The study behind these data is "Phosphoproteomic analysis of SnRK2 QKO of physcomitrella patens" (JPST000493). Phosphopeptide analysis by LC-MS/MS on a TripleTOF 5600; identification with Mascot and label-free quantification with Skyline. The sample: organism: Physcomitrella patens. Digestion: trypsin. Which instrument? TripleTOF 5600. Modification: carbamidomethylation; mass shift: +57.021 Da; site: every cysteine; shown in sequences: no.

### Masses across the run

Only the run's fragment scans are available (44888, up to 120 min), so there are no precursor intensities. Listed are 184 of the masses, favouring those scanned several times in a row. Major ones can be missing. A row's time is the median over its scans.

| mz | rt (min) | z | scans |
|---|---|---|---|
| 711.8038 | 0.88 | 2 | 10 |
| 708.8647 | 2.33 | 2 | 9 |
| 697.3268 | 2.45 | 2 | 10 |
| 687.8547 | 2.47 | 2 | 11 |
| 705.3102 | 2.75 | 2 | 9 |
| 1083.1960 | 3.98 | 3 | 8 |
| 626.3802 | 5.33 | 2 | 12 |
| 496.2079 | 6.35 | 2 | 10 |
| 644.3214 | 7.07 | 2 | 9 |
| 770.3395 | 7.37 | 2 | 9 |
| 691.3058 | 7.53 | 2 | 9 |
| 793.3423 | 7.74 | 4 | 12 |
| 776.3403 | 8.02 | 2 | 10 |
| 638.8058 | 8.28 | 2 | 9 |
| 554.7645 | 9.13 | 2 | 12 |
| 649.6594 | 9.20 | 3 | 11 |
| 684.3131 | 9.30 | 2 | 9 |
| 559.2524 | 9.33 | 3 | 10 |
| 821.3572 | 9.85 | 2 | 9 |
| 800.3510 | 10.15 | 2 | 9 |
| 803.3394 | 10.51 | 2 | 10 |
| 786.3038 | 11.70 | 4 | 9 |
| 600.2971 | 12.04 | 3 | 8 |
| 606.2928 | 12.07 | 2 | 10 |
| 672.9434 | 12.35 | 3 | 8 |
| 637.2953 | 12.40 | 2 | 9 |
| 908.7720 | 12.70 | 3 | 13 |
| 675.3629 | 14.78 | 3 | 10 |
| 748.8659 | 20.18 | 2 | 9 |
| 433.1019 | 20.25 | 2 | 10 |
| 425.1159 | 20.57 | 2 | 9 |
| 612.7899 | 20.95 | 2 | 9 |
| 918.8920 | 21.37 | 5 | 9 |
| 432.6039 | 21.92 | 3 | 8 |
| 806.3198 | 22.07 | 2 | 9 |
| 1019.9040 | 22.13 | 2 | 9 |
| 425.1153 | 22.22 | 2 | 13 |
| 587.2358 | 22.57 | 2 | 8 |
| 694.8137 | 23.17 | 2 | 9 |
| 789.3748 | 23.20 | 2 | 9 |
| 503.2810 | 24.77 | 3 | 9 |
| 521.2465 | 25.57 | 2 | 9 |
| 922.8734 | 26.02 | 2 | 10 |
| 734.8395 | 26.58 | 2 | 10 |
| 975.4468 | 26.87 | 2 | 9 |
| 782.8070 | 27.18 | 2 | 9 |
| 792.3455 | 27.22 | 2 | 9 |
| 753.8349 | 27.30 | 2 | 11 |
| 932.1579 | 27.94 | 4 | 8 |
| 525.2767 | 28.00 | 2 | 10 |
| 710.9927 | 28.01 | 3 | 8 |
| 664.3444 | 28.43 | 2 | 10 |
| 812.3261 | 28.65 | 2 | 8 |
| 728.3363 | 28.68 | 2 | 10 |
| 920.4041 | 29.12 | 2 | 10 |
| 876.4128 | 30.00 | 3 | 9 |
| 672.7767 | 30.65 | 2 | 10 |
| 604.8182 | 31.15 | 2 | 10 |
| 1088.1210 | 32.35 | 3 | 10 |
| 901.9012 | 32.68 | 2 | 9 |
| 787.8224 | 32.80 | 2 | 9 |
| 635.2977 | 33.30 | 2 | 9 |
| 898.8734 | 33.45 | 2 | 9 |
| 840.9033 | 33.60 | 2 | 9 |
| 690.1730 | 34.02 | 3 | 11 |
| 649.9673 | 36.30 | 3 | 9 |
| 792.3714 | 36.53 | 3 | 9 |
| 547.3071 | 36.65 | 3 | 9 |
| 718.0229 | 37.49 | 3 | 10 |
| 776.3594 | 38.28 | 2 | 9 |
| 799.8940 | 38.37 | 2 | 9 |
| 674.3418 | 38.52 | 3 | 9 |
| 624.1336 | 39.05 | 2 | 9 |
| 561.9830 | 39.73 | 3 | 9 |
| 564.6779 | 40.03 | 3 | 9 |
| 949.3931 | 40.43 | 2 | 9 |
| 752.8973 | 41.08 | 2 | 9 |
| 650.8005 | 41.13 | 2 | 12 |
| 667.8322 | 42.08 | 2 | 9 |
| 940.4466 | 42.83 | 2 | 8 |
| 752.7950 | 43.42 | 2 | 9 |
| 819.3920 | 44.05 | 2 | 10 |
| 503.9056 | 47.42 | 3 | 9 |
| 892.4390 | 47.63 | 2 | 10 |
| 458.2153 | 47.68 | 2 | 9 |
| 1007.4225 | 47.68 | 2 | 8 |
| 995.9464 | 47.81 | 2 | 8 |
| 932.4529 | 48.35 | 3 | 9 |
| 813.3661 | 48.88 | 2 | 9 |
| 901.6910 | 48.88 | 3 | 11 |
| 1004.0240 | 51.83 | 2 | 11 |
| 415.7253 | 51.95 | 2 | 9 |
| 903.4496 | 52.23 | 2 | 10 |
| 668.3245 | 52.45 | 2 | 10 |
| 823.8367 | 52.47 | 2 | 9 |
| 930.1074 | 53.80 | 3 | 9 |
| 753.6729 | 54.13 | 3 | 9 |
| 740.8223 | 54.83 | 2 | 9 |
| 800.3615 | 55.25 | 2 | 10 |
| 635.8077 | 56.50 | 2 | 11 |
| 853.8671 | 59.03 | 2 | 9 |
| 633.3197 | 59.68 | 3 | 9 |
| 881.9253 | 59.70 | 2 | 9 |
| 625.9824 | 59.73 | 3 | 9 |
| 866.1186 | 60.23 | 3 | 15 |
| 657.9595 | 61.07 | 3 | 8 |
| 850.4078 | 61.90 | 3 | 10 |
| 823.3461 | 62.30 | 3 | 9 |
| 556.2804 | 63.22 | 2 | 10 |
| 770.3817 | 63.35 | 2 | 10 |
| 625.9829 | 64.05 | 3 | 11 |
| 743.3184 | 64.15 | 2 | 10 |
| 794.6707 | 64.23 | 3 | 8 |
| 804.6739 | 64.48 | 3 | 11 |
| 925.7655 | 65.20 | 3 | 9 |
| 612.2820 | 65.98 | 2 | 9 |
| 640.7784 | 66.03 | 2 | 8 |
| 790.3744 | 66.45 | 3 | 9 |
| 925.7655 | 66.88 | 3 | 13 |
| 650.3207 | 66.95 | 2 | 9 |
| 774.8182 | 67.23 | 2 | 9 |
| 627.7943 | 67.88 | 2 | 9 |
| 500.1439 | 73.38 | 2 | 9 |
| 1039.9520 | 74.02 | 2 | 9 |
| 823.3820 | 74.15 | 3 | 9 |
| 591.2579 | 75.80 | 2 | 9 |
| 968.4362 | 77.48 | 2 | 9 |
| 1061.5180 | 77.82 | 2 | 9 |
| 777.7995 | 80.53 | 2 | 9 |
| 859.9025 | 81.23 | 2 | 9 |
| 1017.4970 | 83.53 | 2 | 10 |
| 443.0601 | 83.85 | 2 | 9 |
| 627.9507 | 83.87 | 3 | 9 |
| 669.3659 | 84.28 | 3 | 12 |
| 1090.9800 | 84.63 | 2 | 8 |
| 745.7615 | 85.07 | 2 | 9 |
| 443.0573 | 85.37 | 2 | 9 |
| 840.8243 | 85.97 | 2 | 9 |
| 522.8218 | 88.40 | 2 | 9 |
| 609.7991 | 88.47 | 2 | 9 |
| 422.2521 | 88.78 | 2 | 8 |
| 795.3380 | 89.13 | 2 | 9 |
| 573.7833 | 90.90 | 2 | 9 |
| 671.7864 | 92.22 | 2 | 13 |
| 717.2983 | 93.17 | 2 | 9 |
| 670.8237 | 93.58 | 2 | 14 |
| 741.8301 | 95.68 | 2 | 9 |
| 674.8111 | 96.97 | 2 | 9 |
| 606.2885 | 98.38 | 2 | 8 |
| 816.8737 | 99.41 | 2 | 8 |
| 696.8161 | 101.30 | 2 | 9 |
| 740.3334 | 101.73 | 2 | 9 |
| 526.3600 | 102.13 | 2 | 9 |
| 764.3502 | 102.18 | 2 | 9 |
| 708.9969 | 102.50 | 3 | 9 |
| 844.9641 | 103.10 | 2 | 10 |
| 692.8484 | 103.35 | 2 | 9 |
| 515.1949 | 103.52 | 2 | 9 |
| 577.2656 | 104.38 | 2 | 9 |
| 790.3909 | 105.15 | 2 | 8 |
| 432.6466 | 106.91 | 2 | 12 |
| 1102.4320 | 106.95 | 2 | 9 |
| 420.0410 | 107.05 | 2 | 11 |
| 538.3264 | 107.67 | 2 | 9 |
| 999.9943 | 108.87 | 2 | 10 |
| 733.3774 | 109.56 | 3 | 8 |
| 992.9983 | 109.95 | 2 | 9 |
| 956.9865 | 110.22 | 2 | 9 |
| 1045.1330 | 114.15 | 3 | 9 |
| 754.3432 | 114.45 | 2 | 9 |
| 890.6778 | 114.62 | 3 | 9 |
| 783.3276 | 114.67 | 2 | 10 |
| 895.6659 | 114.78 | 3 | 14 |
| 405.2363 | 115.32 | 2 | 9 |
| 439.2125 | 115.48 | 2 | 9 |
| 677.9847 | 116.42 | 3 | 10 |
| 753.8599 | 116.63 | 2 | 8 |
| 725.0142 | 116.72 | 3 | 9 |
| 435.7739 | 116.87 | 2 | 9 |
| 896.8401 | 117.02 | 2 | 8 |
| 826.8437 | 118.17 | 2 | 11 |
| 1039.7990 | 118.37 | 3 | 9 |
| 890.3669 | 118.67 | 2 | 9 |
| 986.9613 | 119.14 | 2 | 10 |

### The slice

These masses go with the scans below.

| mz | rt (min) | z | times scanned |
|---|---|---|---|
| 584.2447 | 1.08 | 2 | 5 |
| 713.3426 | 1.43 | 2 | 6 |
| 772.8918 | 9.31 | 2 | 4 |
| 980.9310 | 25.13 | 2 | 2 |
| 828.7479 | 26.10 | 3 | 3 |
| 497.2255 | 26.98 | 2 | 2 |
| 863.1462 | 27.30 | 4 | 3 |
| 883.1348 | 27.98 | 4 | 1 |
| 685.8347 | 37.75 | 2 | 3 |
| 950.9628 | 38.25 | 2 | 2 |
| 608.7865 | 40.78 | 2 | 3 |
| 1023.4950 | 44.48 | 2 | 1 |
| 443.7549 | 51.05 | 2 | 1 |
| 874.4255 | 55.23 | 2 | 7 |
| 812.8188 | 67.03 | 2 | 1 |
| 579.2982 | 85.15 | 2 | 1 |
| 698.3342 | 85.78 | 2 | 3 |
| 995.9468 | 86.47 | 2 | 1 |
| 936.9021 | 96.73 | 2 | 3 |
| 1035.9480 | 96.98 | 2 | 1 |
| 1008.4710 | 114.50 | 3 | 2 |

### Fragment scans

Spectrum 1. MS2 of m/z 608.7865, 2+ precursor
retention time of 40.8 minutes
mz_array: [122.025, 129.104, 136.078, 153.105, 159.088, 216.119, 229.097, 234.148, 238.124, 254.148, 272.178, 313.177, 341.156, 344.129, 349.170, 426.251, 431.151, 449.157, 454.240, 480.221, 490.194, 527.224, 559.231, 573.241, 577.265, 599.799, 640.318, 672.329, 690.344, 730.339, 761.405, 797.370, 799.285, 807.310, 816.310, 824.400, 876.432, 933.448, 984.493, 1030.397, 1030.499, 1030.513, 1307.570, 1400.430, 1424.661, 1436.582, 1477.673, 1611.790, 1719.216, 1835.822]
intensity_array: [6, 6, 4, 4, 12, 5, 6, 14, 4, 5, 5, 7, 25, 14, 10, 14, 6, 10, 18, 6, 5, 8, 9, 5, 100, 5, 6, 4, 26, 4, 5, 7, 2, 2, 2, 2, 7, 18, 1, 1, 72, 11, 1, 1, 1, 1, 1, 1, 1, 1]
Leading candidate: DAPGWIPMDSK, firm
Peaks accounted for:
m/z 577.265: y5
m/z 1030.499: y9
m/z 690.344: y6
m/z 933.448: y8
m/z 344.129: internal PMD
m/z 234.148: y2
m/z 349.170: y3
m/z 527.224: b5
m/z 876.432: y7
m/z 480.221: y4
m/z 640.318: b6
m/z 672.329: y6-H2O

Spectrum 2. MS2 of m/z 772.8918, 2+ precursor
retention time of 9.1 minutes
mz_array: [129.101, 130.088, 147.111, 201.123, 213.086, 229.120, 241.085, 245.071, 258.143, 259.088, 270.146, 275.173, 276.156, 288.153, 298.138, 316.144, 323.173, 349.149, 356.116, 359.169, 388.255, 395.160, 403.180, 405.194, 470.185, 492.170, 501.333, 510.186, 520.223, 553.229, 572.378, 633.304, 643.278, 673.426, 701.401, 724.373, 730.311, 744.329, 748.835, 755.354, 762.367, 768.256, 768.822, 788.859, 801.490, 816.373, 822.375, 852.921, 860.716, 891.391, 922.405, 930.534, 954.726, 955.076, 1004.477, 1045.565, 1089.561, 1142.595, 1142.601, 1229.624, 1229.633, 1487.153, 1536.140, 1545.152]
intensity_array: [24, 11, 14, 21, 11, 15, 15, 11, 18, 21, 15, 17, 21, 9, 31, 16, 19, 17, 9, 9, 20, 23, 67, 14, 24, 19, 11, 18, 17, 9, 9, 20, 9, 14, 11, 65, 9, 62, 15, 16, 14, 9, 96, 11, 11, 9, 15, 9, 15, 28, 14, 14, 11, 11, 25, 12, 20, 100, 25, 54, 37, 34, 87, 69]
Leading candidate: DSISPDEQTALIQK, firm
Peaks accounted for:
m/z 403.180: b4
m/z 1229.633: y11
m/z 298.138: b3-H2O
m/z 1142.601: y10
m/z 129.101: y1-H2O
m/z 470.185: internal PDEQ
m/z 388.255: y3
m/z 258.143: y2-NH3
m/z 275.173: y2
m/z 316.144: b3
m/z 147.111: y1
m/z 673.426: y6
m/z 930.534: y8
m/z 1045.565: y9
m/z 501.333: y4
m/z 130.088: y1-NH3
m/z 801.490: y7
m/z 288.153: a3
m/z 572.378: y5

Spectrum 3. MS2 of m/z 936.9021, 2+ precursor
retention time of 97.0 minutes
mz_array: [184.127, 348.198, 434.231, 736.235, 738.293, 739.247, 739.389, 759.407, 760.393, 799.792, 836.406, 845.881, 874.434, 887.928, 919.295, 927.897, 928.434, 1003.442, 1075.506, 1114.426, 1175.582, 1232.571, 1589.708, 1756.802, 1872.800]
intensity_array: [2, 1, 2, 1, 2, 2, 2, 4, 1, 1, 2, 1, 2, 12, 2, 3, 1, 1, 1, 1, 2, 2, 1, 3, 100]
Leading candidate: KGSS(ph)NSGTAEDAEAEAIR, speculative; else KGS(ph)SNSGTAEDAEAEAIR, speculative; else KGSSNS(ph)GTAEDAEAEAIR, speculative
Peaks accounted for, taking the likeliest candidate:
m/z 1872.800: parent
m/z 887.928: parent-H3PO4++
m/z 759.407: y7
m/z 927.897: parent-H2O++
m/z 1232.571: y12
m/z 874.434: y8
m/z 1114.426: b11
m/z 1589.708: y16-H3PO4

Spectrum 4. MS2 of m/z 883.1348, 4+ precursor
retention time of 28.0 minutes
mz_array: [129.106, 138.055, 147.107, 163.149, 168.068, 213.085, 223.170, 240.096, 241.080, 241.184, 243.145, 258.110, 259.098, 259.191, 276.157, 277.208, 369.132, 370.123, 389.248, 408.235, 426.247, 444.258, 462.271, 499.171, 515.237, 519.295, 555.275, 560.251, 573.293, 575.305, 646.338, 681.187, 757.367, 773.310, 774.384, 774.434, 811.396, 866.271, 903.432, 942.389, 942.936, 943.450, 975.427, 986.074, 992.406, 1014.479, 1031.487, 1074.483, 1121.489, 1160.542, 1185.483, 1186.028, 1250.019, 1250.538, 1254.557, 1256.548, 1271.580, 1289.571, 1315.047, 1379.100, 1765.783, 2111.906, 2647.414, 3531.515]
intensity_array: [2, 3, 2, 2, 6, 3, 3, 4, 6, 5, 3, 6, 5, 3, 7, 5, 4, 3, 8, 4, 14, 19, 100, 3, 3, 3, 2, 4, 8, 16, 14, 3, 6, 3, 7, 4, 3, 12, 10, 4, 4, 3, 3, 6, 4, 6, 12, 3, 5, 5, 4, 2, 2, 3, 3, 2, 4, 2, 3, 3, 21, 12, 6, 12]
Leading candidate: KEDTVTADDVS(ph)GAKEEQVEEEEQEQAGEIEK, firm
Peaks accounted for:
m/z 575.305: y5
m/z 646.338: y6
m/z 2111.906: b19
m/z 1031.487: y9
m/z 903.432: y8
m/z 573.293: b5
m/z 276.157: y2
m/z 774.384: y7
m/z 1014.479: y9-NH3
m/z 757.367: y7-NH3
m/z 258.110: internal AGE
m/z 1160.542: y10
m/z 942.389: b17++
m/z 942.936: b18-H3PO4++
m/z 240.096: internal AGE-H2O
m/z 1271.580: b13-H3PO4
m/z 1185.483: b21++
m/z 975.427: b9
m/z 1074.483: b10
m/z 555.275: b5-H2O
m/z 1250.019: b22++
m/z 1289.571: y11

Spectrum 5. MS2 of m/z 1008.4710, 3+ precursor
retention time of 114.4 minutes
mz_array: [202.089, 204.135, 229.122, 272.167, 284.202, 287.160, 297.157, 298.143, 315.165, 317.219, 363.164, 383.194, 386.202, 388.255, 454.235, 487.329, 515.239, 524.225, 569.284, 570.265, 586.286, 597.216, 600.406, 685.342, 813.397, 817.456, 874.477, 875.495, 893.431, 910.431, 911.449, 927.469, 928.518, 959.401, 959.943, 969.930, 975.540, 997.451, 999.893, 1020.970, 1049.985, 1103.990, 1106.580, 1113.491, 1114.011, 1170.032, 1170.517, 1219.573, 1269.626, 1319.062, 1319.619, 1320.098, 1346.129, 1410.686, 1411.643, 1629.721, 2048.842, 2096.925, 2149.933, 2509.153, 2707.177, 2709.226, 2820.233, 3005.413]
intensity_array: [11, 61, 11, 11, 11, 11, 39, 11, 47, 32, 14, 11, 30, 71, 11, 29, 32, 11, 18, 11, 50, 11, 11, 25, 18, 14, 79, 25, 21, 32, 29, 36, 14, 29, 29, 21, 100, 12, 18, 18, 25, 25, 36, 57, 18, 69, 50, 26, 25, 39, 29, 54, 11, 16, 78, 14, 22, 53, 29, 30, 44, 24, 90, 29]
Leading candidate: NSLAEAVIEGTGDHACEYMTGGCIVAIGK, firm
Peaks accounted for:
m/z 975.540: y10
m/z 2820.233: b27
m/z 874.477: y9
m/z 1411.643: y27++
m/z 388.255: y4
m/z 1170.032: y22++
m/z 204.135: y2
m/z 1113.491: y21++
m/z 2096.925: y20
m/z 586.286: b6
m/z 315.165: b3
m/z 2707.177: b26
m/z 297.157: b3-H2O
m/z 927.469: b9
m/z 1106.580: y11
m/z 515.239: b5
m/z 317.219: y3
m/z 386.202: b4
m/z 2509.153: y24
m/z 959.401: b18++
m/z 1319.619: y25++
m/z 487.329: y5
m/z 2149.933: b20
m/z 1219.573: y23++
m/z 685.342: b7
m/z 1103.990: b21++
m/z 1269.626: y12
m/z 2709.226: y26
m/z 2048.842: b19
m/z 969.930: y18++
m/z 817.456: y8
m/z 1629.721: y15
m/z 1346.129: y26-H2O++
m/z 298.143: b3-NH3
m/z 600.406: y6

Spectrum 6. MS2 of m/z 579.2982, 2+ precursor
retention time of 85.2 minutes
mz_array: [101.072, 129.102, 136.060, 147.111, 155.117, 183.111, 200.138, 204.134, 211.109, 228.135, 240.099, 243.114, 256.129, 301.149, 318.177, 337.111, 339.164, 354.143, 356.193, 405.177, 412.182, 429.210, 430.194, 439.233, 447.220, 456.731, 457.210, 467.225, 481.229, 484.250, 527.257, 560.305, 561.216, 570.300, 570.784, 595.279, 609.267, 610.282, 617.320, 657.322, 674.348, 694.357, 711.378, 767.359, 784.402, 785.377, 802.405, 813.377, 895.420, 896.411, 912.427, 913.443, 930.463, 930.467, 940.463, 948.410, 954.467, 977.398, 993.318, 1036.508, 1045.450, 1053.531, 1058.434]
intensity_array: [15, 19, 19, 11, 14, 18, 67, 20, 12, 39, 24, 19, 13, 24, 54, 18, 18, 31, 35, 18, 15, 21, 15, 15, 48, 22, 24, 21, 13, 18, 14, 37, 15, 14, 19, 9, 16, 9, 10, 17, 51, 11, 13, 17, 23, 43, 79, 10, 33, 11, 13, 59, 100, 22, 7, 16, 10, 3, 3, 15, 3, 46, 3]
Leading candidate: NLQQNLENGK, firm
Peaks accounted for:
m/z 930.463: y8
m/z 802.405: y7
m/z 200.138: a2
m/z 913.443: y8-NH3
m/z 318.177: y3
m/z 674.348: y6
m/z 447.220: y4
m/z 785.377: y7-NH3
m/z 228.135: b2
m/z 560.305: y5
m/z 356.193: b3
m/z 301.149: y3-NH3
m/z 784.402: y7-H2O
m/z 456.731: y8-H2O++
m/z 429.210: y4-H2O
m/z 467.225: b4-NH3
m/z 204.134: y2
m/z 570.784: parent-NH3++
m/z 129.102: y1-H2O
m/z 484.250: b4
m/z 339.164: b3-NH3
m/z 657.322: y6-NH3
m/z 101.072: imm(Q)
m/z 430.194: y4-NH3
m/z 711.378: b6
m/z 211.109: b2-NH3
m/z 147.111: y1
m/z 694.357: b6-NH3
m/z 954.467: b8

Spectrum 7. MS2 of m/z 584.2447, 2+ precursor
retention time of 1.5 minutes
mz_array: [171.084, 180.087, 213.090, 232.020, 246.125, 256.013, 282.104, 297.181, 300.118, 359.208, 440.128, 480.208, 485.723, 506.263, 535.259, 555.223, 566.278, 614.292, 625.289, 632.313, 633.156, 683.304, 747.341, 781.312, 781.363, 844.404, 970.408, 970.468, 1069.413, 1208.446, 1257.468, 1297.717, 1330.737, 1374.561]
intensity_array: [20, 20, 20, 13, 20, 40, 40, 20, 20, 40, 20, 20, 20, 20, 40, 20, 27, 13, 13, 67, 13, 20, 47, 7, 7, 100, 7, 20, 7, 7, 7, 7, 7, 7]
Leading candidate: VGS(ph)PDSWSPR, firm
Peaks accounted for:
m/z 844.404: y7
m/z 632.313: y5
m/z 747.341: y6
m/z 359.208: y3
m/z 535.259: parent-H3PO4++
m/z 300.118: internal PDS
m/z 485.723: y9-H3PO4++

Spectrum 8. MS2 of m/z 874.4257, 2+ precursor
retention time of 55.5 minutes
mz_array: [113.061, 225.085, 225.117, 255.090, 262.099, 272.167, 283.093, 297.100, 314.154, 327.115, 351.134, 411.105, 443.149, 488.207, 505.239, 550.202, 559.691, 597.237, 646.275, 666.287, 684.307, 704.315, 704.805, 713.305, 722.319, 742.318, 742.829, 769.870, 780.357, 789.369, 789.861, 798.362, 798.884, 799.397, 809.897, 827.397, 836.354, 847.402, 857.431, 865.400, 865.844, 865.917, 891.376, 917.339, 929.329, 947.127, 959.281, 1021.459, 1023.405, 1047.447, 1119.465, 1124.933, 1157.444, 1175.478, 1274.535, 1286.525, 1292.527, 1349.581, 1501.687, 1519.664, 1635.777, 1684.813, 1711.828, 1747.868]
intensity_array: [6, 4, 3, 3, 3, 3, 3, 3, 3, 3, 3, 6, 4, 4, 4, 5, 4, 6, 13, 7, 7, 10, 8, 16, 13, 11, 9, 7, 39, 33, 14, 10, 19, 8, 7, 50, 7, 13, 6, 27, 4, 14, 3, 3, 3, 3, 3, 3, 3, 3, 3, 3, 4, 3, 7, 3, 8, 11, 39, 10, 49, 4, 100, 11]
Leading candidate: not identified

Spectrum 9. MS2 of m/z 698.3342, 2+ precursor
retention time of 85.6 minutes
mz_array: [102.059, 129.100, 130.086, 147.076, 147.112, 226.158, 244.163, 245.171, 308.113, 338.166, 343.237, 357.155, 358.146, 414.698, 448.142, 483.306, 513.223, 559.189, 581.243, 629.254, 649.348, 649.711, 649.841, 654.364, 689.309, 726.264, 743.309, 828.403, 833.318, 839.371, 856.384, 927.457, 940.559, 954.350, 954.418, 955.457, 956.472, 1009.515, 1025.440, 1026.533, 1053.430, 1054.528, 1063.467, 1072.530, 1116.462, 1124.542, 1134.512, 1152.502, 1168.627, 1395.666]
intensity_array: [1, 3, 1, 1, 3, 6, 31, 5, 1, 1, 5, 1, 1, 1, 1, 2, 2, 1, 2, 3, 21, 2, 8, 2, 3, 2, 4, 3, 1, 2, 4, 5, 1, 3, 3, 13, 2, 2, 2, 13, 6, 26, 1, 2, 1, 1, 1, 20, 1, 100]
Leading candidate: S(ph)SNSDRNLVVPK, tentative; else SS(ph)NSDRNLVVPK, speculative; else SSNS(ph)DRNLVVPK, speculative
Peaks accounted for, taking the likeliest candidate:
m/z 1395.666: parent
m/z 244.163: y2
m/z 1054.528: b10-H3PO4
m/z 649.348: parent-H3PO4++
m/z 1152.502: b10
m/z 955.457: b9-H3PO4
m/z 1053.430: b9
m/z 343.237: y3
m/z 743.309: b7-H3PO4
m/z 856.384: b8-H3PO4
m/z 147.112: y1
m/z 629.254: b6-H3PO4
m/z 954.350: b8
m/z 1025.440: a9
m/z 483.306: internal RNLV
m/z 1134.512: b10-H2O
m/z 940.559: y8
m/z 130.086: y1-NH3

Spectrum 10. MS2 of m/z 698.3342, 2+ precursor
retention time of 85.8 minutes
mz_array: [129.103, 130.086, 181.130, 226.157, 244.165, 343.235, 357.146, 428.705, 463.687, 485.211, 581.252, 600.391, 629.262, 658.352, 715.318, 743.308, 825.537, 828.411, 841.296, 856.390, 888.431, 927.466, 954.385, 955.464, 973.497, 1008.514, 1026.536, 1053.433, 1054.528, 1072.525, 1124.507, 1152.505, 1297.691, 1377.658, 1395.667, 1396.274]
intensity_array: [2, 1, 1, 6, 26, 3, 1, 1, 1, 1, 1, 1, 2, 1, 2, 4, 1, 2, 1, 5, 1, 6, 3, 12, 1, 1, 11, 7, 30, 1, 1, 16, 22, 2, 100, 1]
Leading candidate: S(ph)SNSDRNLVVPK, tentative; else SS(ph)NSDRNLVVPK, speculative; else SSNS(ph)DRNLVVPK, speculative
Peaks accounted for, taking the likeliest candidate:
m/z 1395.667: parent
m/z 1054.528: b10-H3PO4
m/z 244.165: y2
m/z 1152.505: b10
m/z 955.464: b9-H3PO4
m/z 1053.433: b9
m/z 226.157: y2-H2O
m/z 856.390: b8-H3PO4
m/z 743.308: b7-H3PO4
m/z 343.235: y3
m/z 954.385: b8
m/z 129.103: y1-H2O
m/z 629.262: b6-H3PO4
m/z 841.296: b7
m/z 428.705: b8-H3PO4++
m/z 130.086: y1-NH3
m/z 825.537: y7
m/z 1124.507: a10

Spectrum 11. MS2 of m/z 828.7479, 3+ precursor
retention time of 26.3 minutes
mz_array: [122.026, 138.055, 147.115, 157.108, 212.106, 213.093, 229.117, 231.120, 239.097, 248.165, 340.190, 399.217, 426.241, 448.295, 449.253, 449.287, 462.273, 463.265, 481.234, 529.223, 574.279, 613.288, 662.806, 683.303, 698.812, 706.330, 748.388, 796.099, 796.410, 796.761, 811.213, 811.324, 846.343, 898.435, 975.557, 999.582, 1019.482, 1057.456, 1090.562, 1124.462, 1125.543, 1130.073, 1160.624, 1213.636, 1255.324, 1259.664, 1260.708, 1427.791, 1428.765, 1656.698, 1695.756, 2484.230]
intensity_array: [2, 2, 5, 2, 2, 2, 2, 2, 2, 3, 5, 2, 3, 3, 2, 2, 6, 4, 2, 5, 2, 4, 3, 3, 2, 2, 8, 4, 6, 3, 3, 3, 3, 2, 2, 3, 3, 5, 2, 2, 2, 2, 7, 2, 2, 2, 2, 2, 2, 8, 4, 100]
Leading candidate: RPPRGDS(ph)PNPAVANGELVETVTK, good
Peaks accounted for:
m/z 2484.230: parent
m/z 748.388: b7-H3PO4
m/z 1160.624: y11
m/z 147.115: y1
m/z 340.190: b6++
m/z 529.223: b9++
m/z 1057.456: b9
m/z 613.288: b11++
m/z 796.099: parent-H3PO4+++
m/z 1695.756: b16
m/z 248.165: y2
m/z 662.806: b12++
m/z 1259.664: y12
m/z 975.557: y9
m/z 1427.791: y14

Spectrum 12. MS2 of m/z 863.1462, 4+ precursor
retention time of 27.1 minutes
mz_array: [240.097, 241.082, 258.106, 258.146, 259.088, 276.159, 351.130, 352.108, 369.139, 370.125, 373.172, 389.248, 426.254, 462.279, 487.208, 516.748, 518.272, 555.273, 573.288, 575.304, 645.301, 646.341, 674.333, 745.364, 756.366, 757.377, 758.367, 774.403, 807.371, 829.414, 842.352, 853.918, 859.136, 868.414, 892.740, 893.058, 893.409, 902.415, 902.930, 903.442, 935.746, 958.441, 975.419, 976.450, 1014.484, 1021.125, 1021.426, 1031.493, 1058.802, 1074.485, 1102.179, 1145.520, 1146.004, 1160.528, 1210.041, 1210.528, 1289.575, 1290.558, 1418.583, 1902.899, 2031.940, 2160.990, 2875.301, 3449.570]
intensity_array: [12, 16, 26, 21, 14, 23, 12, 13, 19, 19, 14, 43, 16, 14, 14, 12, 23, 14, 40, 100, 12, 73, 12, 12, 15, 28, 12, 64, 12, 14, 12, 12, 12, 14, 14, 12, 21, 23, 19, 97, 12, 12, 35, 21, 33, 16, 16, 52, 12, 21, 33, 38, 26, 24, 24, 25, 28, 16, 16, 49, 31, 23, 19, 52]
Relative to scan 4, the neutral mass is about 79.95 Da lighter. Recurring here: that scan's b9, b10, y2, y5, y6, y8, y9 and y10. Moved by the same mass, divided by the ion's charge: scan 4's b17++ to 902.415, b19 to 2031.940, b21++ to 1145.520, b22++ to 1210.041.
Leading candidate: KEDTVTADDVSGAKEEQVEEEEQEQAGEIEK, firm
Peaks accounted for:
m/z 575.304: y5
m/z 903.442: y8
m/z 646.341: y6
m/z 774.403: y7
m/z 1031.493: y9
m/z 3449.570: parent
m/z 1902.899: b18
m/z 573.288: b5
m/z 1145.520: b21++
m/z 975.419: b9
m/z 1014.484: y9-NH3
m/z 2031.940: b19
m/z 757.377: y7-NH3
m/z 1289.575: b13
m/z 1160.528: y10
m/z 1210.041: b22++
m/z 276.159: y2
m/z 518.272: y4
m/z 902.415: b17++
m/z 2160.990: b20
m/z 258.146: b2
m/z 1074.485: b10
m/z 893.409: b17-H2O++
m/z 2875.301: b26
m/z 1021.125: b28+++
m/z 373.172: b3
m/z 555.273: b5-H2O
m/z 892.740: b24+++
m/z 674.333: b6
m/z 645.301: b13++
m/z 745.364: b7
m/z 1058.802: b29+++

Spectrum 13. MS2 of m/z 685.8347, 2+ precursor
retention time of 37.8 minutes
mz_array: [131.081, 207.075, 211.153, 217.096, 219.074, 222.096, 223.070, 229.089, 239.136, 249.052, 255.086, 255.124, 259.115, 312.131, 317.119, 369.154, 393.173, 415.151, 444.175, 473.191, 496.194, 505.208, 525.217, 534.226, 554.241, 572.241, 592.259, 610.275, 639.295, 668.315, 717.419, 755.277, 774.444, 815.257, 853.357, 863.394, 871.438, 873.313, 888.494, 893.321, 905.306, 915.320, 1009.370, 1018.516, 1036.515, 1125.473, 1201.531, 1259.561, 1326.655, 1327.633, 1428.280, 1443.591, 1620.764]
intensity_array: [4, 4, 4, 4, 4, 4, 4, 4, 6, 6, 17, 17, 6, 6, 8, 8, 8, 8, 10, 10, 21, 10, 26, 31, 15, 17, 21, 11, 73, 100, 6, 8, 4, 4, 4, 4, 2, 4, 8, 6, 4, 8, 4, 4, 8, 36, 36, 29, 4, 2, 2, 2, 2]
Leading candidate: not identified

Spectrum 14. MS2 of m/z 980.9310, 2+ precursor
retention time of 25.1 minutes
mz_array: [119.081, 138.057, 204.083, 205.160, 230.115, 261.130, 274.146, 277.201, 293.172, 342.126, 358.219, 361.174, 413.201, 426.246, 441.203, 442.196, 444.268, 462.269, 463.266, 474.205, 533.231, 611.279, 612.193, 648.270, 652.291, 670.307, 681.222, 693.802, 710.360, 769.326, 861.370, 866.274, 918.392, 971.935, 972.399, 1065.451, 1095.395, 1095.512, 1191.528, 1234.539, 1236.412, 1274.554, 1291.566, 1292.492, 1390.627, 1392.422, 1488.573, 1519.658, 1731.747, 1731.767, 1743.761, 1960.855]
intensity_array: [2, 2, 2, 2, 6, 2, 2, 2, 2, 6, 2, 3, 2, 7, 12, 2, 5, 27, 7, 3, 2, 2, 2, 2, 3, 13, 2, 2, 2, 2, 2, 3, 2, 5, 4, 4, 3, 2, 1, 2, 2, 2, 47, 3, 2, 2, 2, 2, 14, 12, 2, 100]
Leading candidate: TQPDEVPEFGAAADGDADR, firm
Peaks accounted for:
m/z 1960.855: parent
m/z 1291.566: y13
m/z 1731.747: y17
m/z 670.307: b6
m/z 230.115: b2
m/z 971.935: parent-H2O++
m/z 972.399: parent-NH3++
m/z 1065.451: y11
m/z 652.291: b6-H2O
m/z 442.196: b4
m/z 533.231: y5
m/z 861.370: y9
m/z 918.392: y10
m/z 1519.658: y15
m/z 648.270: y6
m/z 1274.554: y13-NH3
m/z 1390.627: y14

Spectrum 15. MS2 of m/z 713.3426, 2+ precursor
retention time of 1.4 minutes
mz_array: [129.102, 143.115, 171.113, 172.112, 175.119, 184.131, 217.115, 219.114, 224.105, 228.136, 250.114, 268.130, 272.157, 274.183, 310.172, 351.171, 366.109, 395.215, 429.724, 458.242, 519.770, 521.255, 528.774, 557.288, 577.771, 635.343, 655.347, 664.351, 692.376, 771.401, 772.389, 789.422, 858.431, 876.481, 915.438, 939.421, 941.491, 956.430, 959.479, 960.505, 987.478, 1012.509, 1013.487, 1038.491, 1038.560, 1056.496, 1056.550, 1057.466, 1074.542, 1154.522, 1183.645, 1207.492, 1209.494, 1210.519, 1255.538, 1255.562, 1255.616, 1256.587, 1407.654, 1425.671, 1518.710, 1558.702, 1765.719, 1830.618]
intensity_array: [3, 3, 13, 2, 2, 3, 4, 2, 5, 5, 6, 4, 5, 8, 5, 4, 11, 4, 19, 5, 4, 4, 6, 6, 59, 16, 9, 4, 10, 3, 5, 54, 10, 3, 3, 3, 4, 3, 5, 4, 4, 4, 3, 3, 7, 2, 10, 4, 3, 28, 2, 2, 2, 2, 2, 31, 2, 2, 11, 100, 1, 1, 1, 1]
Leading candidate: AVTPTS(ph)PGPYTVR, firm
Peaks accounted for:
m/z 1425.671: parent
m/z 577.771: y10++
m/z 789.422: y7
m/z 1255.562: y11
m/z 1154.522: y10
m/z 429.724: y8-H3PO4++
m/z 635.343: y5
m/z 171.113: b2
m/z 1056.550: y10-H3PO4
m/z 692.376: y6
m/z 858.431: y8-H3PO4
m/z 274.183: y2
m/z 528.774: y10-H3PO4++
m/z 272.157: b3
m/z 772.389: y7-NH3
m/z 959.479: y9-H3PO4
m/z 395.215: y7++
m/z 664.351: parent-H3PO4++
m/z 1057.466: y9
m/z 771.401: y7-H2O
m/z 956.430: y8
m/z 175.119: y1

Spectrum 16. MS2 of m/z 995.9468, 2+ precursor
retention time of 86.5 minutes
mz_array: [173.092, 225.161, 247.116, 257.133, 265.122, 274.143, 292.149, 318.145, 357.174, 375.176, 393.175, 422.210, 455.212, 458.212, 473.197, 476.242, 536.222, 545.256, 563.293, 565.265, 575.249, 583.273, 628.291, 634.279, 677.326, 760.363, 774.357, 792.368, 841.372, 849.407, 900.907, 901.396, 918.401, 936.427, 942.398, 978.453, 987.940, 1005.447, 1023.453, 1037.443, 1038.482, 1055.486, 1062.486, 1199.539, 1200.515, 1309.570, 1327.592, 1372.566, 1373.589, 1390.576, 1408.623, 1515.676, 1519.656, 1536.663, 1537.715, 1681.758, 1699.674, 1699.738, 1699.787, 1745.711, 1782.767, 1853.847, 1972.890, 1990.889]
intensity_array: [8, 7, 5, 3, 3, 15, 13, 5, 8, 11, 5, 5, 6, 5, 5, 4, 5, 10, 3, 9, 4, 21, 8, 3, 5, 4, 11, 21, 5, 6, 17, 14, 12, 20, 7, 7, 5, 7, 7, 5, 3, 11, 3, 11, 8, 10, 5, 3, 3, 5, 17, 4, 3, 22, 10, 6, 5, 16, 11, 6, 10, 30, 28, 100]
Leading candidate: TATTTSTQGSSGDNVQYTAT, firm
Peaks accounted for:
m/z 1990.889: parent
m/z 1853.847: b19-H2O
m/z 1536.663: b16
m/z 583.273: y5
m/z 792.368: b8
m/z 936.427: b10
m/z 1408.623: b15
m/z 1699.738: b17
m/z 274.143: b3
m/z 292.149: y3
m/z 918.401: b10-H2O
m/z 1199.539: y12
m/z 774.357: b8-H2O
m/z 1782.767: b18-H2O
m/z 545.256: b6-H2O
m/z 1309.570: b14
m/z 565.265: y5-H2O
m/z 357.174: b4-H2O
m/z 173.092: b2
m/z 1005.447: b11-H2O
m/z 1023.453: b11
m/z 455.212: y4
m/z 849.407: b9
m/z 1681.758: b17-H2O
m/z 1327.592: y13
m/z 393.175: internal QYT
m/z 1037.443: y10-H2O
m/z 1515.676: y15
m/z 476.242: b5
m/z 1519.656: b16-NH3
m/z 1062.486: b12-H2O

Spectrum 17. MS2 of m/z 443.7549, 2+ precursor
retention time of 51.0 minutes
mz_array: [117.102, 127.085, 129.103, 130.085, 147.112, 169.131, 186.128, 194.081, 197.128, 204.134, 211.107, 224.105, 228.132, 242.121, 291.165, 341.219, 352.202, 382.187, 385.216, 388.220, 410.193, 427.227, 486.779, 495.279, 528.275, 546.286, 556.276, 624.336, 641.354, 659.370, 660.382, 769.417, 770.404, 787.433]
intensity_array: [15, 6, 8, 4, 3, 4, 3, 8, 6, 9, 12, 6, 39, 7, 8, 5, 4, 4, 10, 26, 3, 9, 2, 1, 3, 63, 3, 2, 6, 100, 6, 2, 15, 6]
Leading candidate: VQITGPSGK, firm
Peaks accounted for:
m/z 659.370: y7
m/z 546.286: y6
m/z 228.132: b2
m/z 388.220: y4
m/z 770.404: y8-NH3
m/z 211.107: b2-NH3
m/z 385.216: y8-H2O++
m/z 204.134: y2
m/z 427.227: y5-H2O
m/z 291.165: y3
m/z 129.103: y1-H2O
m/z 787.433: y8
m/z 641.354: y7-H2O
m/z 341.219: b3
m/z 130.085: y1-NH3
m/z 147.112: y1
m/z 528.275: y6-H2O
m/z 769.417: y8-H2O

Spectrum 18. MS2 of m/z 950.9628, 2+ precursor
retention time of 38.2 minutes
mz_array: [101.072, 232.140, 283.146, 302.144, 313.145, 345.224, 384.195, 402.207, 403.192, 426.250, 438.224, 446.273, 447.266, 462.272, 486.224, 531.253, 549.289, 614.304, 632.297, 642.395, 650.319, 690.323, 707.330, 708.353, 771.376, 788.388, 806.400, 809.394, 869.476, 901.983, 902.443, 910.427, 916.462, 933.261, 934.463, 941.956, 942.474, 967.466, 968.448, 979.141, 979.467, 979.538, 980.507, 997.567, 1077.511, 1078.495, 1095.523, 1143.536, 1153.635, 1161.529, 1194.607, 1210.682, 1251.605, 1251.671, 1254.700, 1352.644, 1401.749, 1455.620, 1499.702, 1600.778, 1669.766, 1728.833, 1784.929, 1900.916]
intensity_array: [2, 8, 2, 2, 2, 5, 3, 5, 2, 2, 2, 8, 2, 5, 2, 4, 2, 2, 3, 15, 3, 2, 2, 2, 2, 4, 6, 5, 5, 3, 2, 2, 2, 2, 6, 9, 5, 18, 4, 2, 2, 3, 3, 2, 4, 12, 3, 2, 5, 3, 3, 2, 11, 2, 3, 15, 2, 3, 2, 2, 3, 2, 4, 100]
Leading candidate: ATQTFTGVQGTS(ph)PVTLGR, firm
Peaks accounted for:
m/z 1900.916: parent
m/z 967.466: y9
m/z 1352.644: y13
m/z 642.395: y6
m/z 1078.495: y10-NH3
m/z 1251.605: y12
m/z 941.956: parent-H2O++
m/z 232.140: y2
m/z 446.273: y4
m/z 934.463: b9
m/z 806.400: b8
m/z 1153.635: y12-H3PO4
m/z 809.394: y7
m/z 869.476: y9-H3PO4
m/z 345.224: y3
m/z 531.253: b5-H2O
m/z 788.388: b8-H2O
m/z 1077.511: y10-H2O
m/z 1194.607: y11
m/z 650.319: b6
m/z 1254.700: y13-H3PO4
m/z 632.297: b6-H2O
m/z 901.983: parent-H3PO4++
m/z 384.195: b4-H2O
m/z 1095.523: y10
m/z 1669.766: b16
m/z 1499.702: y14
m/z 1600.778: y15
m/z 910.427: y8
m/z 1401.749: y14-H3PO4
m/z 101.072: imm(Q)
m/z 707.330: b7
m/z 916.462: b9-H2O
m/z 1728.833: y16
m/z 690.323: b7-NH3

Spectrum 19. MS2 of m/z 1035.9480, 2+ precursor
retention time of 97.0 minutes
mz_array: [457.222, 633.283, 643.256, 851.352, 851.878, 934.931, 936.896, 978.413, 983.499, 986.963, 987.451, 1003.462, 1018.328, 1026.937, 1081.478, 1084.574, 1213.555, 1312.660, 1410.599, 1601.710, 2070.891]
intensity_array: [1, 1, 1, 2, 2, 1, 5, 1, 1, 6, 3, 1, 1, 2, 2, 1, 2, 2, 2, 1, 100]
Leading candidate: SDTEDIVETPNSSRS(ph)PEK, tentative; else SDTEDIVETPNSS(ph)RSPEK, speculative; else SDTEDIVETPNS(ph)SRSPEK, speculative
Peaks accounted for, taking the likeliest candidate:
m/z 2070.891: parent
m/z 986.963: parent-H3PO4++
m/z 1081.478: y9
m/z 1026.937: parent-H2O++
m/z 1410.599: y12
m/z 1312.660: y12-H3PO4
m/z 934.931: y16++
m/z 983.499: y9-H3PO4
m/z 643.256: b6-H2O

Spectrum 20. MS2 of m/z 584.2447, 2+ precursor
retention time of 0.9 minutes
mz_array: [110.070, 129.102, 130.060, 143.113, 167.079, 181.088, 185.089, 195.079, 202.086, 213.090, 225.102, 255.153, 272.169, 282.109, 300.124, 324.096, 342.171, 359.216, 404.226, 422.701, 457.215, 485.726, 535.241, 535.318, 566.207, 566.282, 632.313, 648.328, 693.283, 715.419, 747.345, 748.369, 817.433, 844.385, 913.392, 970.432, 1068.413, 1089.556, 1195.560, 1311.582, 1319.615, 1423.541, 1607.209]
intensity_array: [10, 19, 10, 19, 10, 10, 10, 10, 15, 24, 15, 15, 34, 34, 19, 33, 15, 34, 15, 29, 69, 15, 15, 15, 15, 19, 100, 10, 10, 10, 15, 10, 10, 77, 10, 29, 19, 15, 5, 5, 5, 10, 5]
Same precursor as scan 7. Recurring here: that scan's y5, y6 and y7.
Leading candidate: VGS(ph)PDSWSPR, firm
Peaks accounted for:
m/z 632.313: y5
m/z 844.385: y7
m/z 457.215: y8-H3PO4++
m/z 272.169: y2
m/z 324.096: b3
m/z 422.701: y7++
m/z 970.432: y9-H3PO4
m/z 129.102: a2
m/z 1068.413: y9
m/z 342.171: y3-NH3
m/z 485.726: y9-H3PO4++
m/z 747.345: y6

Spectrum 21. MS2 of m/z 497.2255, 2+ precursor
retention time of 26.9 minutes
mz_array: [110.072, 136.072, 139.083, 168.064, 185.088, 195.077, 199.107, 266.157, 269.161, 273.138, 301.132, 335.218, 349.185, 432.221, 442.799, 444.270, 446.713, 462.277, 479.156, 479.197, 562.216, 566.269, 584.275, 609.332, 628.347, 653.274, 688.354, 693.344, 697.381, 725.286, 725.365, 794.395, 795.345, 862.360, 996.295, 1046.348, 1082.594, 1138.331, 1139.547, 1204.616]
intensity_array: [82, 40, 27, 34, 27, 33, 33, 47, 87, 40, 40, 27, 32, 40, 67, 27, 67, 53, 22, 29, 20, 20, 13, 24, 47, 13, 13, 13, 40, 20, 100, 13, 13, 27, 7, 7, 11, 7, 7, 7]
Leading candidate: TPS(ph)PVYHL, firm
Peaks accounted for:
m/z 269.161: y2
m/z 110.072: imm(H)
m/z 628.347: y5
m/z 432.221: y3
m/z 697.381: y6-H3PO4
m/z 199.107: b2
m/z 349.185: y6-H3PO4++
m/z 862.360: b7
m/z 725.286: b6
m/z 795.345: y6

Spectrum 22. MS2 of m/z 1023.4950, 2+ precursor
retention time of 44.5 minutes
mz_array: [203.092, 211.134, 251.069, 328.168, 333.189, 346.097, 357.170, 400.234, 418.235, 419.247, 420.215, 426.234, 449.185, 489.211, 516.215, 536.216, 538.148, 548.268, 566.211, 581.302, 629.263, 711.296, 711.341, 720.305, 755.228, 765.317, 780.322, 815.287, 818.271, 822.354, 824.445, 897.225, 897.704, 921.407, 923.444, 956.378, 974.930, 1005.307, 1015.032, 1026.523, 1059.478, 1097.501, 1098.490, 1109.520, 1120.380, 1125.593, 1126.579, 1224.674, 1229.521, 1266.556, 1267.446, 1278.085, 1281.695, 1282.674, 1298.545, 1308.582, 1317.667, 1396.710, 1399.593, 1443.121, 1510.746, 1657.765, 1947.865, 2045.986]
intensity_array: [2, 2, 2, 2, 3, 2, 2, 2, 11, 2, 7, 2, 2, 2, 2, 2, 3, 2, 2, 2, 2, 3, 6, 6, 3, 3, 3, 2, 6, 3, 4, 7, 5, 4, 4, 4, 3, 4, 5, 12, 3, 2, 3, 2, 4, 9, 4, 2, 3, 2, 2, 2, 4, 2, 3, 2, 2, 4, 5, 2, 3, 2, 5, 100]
Leading candidate: TVSTM(ox)NDGVVTTLYQSTGR, firm
Peaks accounted for:
m/z 2045.986: parent
m/z 1026.523: y9
m/z 1125.593: y10
m/z 420.215: y4
m/z 711.341: y6
m/z 921.407: b9
m/z 1281.695: y12
m/z 1396.710: y13
m/z 923.444: y17++
m/z 765.317: b7
m/z 333.189: y3
m/z 1510.746: y14
m/z 1224.674: y11
m/z 548.268: y5
m/z 1657.765: y15

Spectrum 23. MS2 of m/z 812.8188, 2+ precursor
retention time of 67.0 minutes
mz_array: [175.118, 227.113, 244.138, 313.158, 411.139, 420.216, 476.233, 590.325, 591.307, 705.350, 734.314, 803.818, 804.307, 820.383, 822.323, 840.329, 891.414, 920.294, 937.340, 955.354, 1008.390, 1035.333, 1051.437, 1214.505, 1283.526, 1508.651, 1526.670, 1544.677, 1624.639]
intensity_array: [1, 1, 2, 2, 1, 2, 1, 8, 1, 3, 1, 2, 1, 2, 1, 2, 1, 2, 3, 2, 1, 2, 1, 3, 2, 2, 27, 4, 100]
Leading candidate: SRS(ph)YCADDAVGTSR, good
Peaks accounted for:
m/z 1624.639: parent
m/z 590.325: y6
m/z 937.340: b8-H3PO4
m/z 705.350: y7
m/z 1214.505: y11
m/z 1035.333: b8
m/z 920.294: b7
m/z 803.818: parent-H2O++
m/z 1283.526: y12-H3PO4
m/z 420.216: y4
m/z 313.158: b3-H3PO4
m/z 244.138: b2
m/z 820.383: y8
m/z 891.414: y9
m/z 227.113: b2-NH3
m/z 1051.437: y10
m/z 476.233: b4-H3PO4
m/z 822.323: b7-H3PO4
m/z 175.118: y1
m/z 804.307: parent-NH3++
m/z 411.139: b3
m/z 1008.390: b9-H3PO4

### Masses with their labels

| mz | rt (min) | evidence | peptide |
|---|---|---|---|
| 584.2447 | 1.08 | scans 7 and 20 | VGS(ph)PDSWSPR |
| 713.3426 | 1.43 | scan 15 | AVTPTS(ph)PGPYTVR |
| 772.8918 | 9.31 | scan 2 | DSISPDEQTALIQK |
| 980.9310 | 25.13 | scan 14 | TQPDEVPEFGAAADGDADR |
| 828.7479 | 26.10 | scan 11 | RPPRGDS(ph)PNPAVANGELVETVTK |
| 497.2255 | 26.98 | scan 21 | TPS(ph)PVYHL |
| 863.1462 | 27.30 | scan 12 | KEDTVTADDVSGAKEEQVEEEEQEQAGEIEK |
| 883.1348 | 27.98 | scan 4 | KEDTVTADDVS(ph)GAKEEQVEEEEQEQAGEIEK |
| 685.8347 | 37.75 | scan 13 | unassigned |
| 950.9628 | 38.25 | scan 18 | ATQTFTGVQGTS(ph)PVTLGR |
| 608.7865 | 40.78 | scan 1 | DAPGWIPMDSK |
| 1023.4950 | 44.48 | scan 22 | TVSTM(ox)NDGVVTTLYQSTGR |
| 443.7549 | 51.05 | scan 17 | VQITGPSGK |
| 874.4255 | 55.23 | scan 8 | unassigned |
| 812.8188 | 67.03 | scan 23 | SRS(ph)YCADDAVGTSR |
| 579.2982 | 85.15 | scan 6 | NLQQNLENGK |
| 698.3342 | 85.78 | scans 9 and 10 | S(ph)SNSDRNLVVPK (site uncertain) |
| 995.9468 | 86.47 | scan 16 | TATTTSTQGSSGDNVQYTAT |
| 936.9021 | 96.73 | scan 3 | KGSS(ph)NSGTAEDAEAEAIR (only a guess) |
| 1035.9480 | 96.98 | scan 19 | SDTEDIVETPNSSRS(ph)PEK (only a guess) |
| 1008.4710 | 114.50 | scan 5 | NSLAEAVIEGTGDHACEYMTGGCIVAIGK |